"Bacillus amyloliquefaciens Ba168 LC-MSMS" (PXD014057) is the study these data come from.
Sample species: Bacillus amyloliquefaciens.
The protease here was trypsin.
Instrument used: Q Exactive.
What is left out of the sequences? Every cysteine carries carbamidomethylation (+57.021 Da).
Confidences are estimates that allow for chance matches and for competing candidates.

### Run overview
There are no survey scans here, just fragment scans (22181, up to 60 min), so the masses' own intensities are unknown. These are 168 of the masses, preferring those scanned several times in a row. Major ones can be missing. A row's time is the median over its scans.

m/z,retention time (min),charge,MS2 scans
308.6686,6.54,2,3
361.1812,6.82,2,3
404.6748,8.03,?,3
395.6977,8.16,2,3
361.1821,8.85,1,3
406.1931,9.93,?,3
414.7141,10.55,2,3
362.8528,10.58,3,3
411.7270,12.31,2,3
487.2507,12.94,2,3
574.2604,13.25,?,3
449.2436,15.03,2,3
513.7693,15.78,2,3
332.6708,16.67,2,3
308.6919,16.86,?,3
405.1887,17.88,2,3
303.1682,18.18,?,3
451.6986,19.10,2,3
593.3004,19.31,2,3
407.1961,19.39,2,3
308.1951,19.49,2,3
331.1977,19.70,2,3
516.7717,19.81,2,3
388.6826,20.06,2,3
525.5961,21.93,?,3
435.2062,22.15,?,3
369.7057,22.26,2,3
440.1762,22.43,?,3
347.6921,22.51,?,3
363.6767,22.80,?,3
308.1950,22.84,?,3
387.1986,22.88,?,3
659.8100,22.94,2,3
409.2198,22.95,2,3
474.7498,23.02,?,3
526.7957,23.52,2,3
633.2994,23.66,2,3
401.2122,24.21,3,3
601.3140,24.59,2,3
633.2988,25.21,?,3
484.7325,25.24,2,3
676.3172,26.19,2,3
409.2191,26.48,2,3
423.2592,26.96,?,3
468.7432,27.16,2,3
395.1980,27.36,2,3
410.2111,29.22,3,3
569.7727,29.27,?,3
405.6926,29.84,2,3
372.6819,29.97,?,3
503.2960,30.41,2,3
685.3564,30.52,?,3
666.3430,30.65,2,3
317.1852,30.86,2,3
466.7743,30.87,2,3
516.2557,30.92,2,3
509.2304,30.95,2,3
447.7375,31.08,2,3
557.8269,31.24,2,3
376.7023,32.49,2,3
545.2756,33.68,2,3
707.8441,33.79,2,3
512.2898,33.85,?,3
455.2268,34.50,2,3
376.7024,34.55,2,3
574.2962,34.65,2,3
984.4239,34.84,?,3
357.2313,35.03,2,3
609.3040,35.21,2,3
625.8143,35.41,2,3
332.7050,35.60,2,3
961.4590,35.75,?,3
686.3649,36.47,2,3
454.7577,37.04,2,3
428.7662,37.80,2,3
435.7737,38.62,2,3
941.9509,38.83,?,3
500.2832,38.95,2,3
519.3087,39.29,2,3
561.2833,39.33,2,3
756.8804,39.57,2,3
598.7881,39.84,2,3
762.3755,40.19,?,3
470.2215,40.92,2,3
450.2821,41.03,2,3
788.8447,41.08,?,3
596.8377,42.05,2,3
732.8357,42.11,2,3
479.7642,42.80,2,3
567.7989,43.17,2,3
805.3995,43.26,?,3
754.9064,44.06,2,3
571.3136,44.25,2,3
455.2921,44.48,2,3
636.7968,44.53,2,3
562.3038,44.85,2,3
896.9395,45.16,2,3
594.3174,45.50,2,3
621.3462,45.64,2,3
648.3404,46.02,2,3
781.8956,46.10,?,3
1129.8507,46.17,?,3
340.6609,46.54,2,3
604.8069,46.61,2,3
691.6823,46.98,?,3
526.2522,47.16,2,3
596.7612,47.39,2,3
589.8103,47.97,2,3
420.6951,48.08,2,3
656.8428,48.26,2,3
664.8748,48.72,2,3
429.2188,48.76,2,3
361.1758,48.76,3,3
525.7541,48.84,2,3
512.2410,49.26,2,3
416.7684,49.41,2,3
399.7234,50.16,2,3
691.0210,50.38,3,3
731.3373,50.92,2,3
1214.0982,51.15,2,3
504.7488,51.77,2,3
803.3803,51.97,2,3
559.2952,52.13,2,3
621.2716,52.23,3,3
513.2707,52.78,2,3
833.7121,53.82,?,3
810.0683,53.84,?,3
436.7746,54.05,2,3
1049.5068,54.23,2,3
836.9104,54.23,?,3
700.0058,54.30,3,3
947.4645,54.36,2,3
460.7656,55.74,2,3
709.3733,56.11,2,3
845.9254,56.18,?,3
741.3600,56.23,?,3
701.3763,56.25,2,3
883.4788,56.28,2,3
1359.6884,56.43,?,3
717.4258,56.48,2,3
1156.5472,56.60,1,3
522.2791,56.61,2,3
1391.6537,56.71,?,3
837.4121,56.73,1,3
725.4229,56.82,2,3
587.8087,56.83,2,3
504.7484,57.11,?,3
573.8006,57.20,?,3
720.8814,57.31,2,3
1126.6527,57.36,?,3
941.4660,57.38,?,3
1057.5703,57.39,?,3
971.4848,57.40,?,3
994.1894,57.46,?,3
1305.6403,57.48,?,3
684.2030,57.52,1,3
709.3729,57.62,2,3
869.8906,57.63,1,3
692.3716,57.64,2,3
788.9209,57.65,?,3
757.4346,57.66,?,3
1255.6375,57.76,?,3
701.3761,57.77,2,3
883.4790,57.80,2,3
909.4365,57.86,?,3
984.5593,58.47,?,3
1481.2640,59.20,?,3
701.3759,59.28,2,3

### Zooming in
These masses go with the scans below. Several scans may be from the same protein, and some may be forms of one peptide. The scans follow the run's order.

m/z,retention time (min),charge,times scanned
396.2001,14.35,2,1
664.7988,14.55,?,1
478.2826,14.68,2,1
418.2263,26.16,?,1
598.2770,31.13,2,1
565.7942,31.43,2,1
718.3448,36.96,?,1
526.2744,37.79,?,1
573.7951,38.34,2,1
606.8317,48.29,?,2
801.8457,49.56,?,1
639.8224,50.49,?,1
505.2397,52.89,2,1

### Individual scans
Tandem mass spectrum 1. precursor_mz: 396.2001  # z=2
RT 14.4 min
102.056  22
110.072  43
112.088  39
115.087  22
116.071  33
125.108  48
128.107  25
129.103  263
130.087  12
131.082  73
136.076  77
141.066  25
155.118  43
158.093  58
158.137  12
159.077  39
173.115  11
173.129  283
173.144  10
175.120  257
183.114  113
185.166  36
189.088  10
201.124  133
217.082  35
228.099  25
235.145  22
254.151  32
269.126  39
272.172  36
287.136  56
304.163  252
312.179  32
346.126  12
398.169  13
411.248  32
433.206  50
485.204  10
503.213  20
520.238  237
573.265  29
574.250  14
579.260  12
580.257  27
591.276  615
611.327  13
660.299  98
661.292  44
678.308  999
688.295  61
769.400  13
Ions assigned: immonium E (102.056); immonium R-NH3 (112.088); internal-SA-CO (131.082); internal-SA-H2O (141.066); y1-NH3 (158.093); internal-SA (159.077); a2 (173.129); y1 (175.120); b2-H2O (183.114); internal-SE-CO (189.088); b2 (201.124); internal-SE (217.082); b3-H2O (254.151); y2-NH3 (287.136); y2 (304.163); internal-SEE (346.126); y3 (433.206); y4-NH3 (503.213); y4 (520.238); y5-H2O (573.265); y5-NH3 (574.250); y5 (591.276); y6-H2O (660.299); y6 (678.308)
Best match: LSASEER
Certainty: confident, 99%

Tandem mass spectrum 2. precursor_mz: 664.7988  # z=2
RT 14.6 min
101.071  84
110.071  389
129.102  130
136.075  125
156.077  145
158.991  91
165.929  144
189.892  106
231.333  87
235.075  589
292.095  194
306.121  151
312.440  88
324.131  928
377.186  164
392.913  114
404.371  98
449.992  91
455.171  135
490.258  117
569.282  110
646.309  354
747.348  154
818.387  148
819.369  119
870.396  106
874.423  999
Ions assigned: immonium Q (101.071); immonium H (110.071); y1-H2O (129.102); b3-H2O (306.121); b3 (324.131); b4 (455.171); y4 (490.258); y8 (874.423)
Best match: ADHMPASETNQK
Certainty: fairly confident, 90%

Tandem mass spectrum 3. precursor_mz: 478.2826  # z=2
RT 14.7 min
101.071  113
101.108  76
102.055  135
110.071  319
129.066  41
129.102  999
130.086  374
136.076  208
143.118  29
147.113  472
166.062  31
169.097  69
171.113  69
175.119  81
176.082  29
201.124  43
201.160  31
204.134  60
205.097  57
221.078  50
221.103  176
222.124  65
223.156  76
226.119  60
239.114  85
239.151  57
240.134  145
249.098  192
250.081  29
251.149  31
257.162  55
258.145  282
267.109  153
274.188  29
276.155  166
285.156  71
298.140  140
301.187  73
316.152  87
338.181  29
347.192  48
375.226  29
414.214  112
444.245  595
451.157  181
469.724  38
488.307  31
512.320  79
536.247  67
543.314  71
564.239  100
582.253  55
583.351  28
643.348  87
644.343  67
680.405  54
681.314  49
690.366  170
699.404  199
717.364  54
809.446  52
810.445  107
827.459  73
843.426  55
Ions assigned: immonium Q (101.071); a1 (101.108); immonium E (102.055); y1-H2O (129.102); y1-NH3 (130.086); y1 (147.113); b2-H2O (239.151); b2-NH3 (240.134); b2 (257.162); y2-H2O (258.145); y2 (276.155); internal-QGV (285.156); internal-PAE (298.140); y3 (347.192); y4 (444.245); b5 (512.320); y5 (543.314); b7 (680.405); y7 (699.404); b8 (809.446); y8 (827.459)
Best match: KQGVVPAEK
Certainty: confident, 99%
Likely also present: EHSDLVEK, charge 2, m/z 478.74; its peaks: b2 (267.109); y3 (375.226); y4 (488.307); b5 (582.253); y6 (690.366)

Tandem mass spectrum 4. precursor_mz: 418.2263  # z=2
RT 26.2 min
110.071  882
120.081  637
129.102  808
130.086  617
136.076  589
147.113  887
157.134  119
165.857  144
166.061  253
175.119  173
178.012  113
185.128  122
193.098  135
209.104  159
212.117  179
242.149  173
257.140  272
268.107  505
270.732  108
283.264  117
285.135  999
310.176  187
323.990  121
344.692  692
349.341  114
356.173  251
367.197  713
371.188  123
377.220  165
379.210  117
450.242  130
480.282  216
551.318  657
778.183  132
Ions assigned: immonium H (110.071); immonium F (120.081); y1-H2O (129.102); y1-NH3 (130.086); immonium Y (136.076); y1 (147.113); internal-AI-CO (157.134); internal-AI (185.128); internal-HA (209.104); internal-AIG (242.149); a2 (257.140); b2 (285.135); y2 (310.176); y6^2 (344.692); b3 (356.173); y3 (367.197); internal-HAIG (379.210); y4 (480.282); y5 (551.318)
Best match: FHAIGYK
Certainty: confident, 99%

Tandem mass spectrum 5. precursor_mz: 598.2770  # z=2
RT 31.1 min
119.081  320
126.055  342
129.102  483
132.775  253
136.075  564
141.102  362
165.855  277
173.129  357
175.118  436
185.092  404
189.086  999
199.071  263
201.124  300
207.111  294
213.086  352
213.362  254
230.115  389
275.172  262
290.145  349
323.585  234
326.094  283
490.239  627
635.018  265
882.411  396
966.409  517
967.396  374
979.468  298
Ions assigned: nothing assigned
Best match: no confident match

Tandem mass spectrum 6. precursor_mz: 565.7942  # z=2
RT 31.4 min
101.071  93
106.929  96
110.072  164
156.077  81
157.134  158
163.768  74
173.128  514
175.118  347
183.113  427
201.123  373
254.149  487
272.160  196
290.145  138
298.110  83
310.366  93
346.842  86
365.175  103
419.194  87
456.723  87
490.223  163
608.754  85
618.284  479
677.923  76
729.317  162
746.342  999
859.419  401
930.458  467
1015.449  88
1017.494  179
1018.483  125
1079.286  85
Ions assigned: immonium Q (101.071); a2 (173.128); y1 (175.118); b2-H2O (183.113); b2 (201.123); b3-H2O (254.149); b3 (272.160); y2 (290.145); y4 (490.223); y5 (618.284); y6-NH3 (729.317); y6 (746.342); y7 (859.419); y8 (930.458); y9 (1017.494)
Best match: LSAIQQAEDR
Certainty: confident, 99%

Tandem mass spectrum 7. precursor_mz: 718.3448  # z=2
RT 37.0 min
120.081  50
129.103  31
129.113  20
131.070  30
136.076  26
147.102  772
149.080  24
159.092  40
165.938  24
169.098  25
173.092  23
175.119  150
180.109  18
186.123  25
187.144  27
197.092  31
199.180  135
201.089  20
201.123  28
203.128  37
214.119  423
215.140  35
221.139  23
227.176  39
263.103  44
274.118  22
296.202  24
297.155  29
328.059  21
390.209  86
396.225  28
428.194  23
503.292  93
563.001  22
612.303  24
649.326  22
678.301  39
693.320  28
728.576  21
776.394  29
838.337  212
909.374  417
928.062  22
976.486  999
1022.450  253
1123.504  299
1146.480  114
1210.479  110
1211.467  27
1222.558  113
Ions assigned: immonium R (129.113); y1 (175.119); a2 (186.123); b2-NH3 (197.092); b2 (214.119); b4-H2O (396.225); y6 (678.301); y7 (838.337); y8 (909.374); y9 (1022.450); y10 (1123.504); y11 (1222.558)
Best match: VNVTLACTETGDR
Certainty: confident, 99%

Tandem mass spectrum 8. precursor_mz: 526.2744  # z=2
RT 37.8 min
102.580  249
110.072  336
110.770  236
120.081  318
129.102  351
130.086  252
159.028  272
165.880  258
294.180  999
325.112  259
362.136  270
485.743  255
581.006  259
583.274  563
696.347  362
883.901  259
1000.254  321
Ions assigned: immonium F (120.081); y1-H2O (129.102); y1-NH3 (130.086); y2 (294.180); y5 (583.274); y6 (696.347)
Best match: INQLSSDFK
Certainty: fairly confident, 90%

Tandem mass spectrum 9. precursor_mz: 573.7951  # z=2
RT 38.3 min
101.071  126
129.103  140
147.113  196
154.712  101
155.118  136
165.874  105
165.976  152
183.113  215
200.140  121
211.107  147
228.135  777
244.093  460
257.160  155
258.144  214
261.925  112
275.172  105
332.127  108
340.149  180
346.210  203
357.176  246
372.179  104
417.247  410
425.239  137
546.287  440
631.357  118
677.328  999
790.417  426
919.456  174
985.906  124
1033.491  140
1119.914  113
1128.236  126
Ions assigned: immonium Q (101.071); y1-H2O (129.103); y1 (147.113); a2 (200.140); b2-NH3 (211.107); b2 (228.135); internal-NE (244.093); y2-H2O (257.160); y2-NH3 (258.144); y2 (275.172); internal-MEA (332.127); b3-NH3 (340.149); y3 (346.210); b3 (357.176); y4 (417.247); y5 (546.287); y6 (677.328); y7 (790.417); y8 (919.456); y9 (1033.491)
Best match: LNELMEAAQK
Certainty: confident, 99%

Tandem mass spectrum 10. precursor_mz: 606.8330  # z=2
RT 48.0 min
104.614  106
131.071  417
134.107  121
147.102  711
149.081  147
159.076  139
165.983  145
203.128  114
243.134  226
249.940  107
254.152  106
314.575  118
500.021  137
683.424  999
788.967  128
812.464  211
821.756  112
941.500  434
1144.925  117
Ions assigned: b2 (159.076); internal-LE (243.134); b3-H2O (254.152); y6 (683.424); y7 (812.464); y8 (941.500)
Best match: SALEEPLAINR
Certainty: fairly confident, 90%

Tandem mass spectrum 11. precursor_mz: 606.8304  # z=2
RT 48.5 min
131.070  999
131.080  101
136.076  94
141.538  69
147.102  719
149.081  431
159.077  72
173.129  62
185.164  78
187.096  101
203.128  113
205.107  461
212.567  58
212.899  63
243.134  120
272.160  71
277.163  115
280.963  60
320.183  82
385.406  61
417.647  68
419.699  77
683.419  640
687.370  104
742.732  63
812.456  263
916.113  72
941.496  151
The same precursor as scan 10. Shared peaks include scan 10's b2, y6, y7 and y8.
Ions assigned: a2 (131.080); b2 (159.077); b3 (272.160); y6 (683.419); y7 (812.456); y8 (941.496)
Best match: SALEEPLAINR
Certainty: fairly confident, 90%

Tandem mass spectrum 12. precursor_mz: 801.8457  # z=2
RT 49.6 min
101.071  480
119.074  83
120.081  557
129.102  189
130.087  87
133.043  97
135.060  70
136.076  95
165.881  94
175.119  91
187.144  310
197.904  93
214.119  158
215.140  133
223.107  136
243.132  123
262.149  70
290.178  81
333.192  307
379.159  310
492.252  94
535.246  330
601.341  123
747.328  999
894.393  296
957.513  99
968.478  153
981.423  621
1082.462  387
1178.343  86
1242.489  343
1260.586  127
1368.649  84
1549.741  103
Ions assigned: immonium F (120.081); a2 (129.102); immonium C(cam) (133.043); y1 (175.119); b3 (214.119); y2 (262.149); y5 (535.246); y7 (747.328); y8 (894.393); y9 (981.423); y10 (1082.462); y11 (1242.489)
Best match: VGGFCTSFPDSGESR
Certainty: confident, 99%

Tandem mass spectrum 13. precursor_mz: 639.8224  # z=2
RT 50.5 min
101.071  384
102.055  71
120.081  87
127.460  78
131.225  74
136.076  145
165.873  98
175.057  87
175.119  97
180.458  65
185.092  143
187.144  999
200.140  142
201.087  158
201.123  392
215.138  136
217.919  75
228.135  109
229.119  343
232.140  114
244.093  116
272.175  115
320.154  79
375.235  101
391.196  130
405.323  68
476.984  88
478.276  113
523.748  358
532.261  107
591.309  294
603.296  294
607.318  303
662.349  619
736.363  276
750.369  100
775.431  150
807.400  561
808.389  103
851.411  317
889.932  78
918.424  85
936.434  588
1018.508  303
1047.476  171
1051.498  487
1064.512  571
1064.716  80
Ions assigned: immonium Q (101.071); immonium E (102.055); immonium F (120.081); y1 (175.119); a2 (187.144); internal-EA (201.087); b2 (215.138); y2 (232.140); y4 (478.276); y9-H2O^2 (523.748); y5 (607.318); y6 (736.363); y7 (807.400); y8-H2O (918.424); y8 (936.434); y9-NH3 (1047.476); y9 (1064.512)
Best match: TLQEAEEFVGR
Certainty: confident, 99%
Likely also present: EMDQLASEVTR, charge 2, m/z 639.80; its peaks: y3 (375.235); y5 (591.309); y6 (662.349); y7 (775.431)

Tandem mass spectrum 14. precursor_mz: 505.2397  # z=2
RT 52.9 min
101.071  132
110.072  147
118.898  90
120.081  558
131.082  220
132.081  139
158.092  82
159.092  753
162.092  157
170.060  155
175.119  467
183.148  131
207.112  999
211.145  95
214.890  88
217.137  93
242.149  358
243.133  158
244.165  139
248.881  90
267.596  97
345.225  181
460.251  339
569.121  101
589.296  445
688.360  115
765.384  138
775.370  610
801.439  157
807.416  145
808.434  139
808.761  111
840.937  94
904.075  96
Ions assigned: immonium F (120.081); y1-NH3 (158.092); immonium W (159.092); y1 (175.119); a2 (207.112); y3 (345.225); y4 (460.251); y5 (589.296); y6 (775.370)
Best match: SFWEDAVR
Certainty: confident, 99%

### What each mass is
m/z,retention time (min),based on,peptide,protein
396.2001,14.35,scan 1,LSASEER,M3 family oligoendopeptidase (A0AAP3YGY0)
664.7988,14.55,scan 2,ADHMPASETNQK,carB
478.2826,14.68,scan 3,KQGVVPAEK,M3 family oligoendopeptidase (A0AAP3YGY0)
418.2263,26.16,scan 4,FHAIGYK,carB
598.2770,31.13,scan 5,no label,-
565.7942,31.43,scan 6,LSAIQQAEDR,carB
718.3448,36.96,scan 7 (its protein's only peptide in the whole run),VNVTLACTETGDR,rpmG (rests on one peptide)
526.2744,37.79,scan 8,INQLSSDFK,M3 family oligoendopeptidase (A0AAP3YGY0)
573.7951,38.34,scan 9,LNELMEAAQK,M3 family oligoendopeptidase (A0AAP3YGY0)
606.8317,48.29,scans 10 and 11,SALEEPLAINR,M3 family oligoendopeptidase (A0AAP3YGY0)
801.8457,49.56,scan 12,VGGFCTSFPDSGESR,M3 family oligoendopeptidase (A0AAP3YGY0)
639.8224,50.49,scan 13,TLQEAEEFVGR,carB
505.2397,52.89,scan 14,SFWEDAVR,M3 family oligoendopeptidase (A0AAP3YGY0)

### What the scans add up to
- Scans 1, 3, 8, 9, 10, 11, 12 and 14: 7 peptides of M3 family oligoendopeptidase (PV946_17650, A0AAP3YGY0). These scans cover residues 99-107, 152-158, 248-258, 353-367, 468-486 and 572-579 of its 593 residues.
- Scans 2, 4, 6 and 13: 4 peptides of Carbamoyl phosphate synthase large chain (carB, A0AAP3YF61). These scans cover residues 120-129, 151-161, 957-963 and 1055-1066 of its 1071 residues.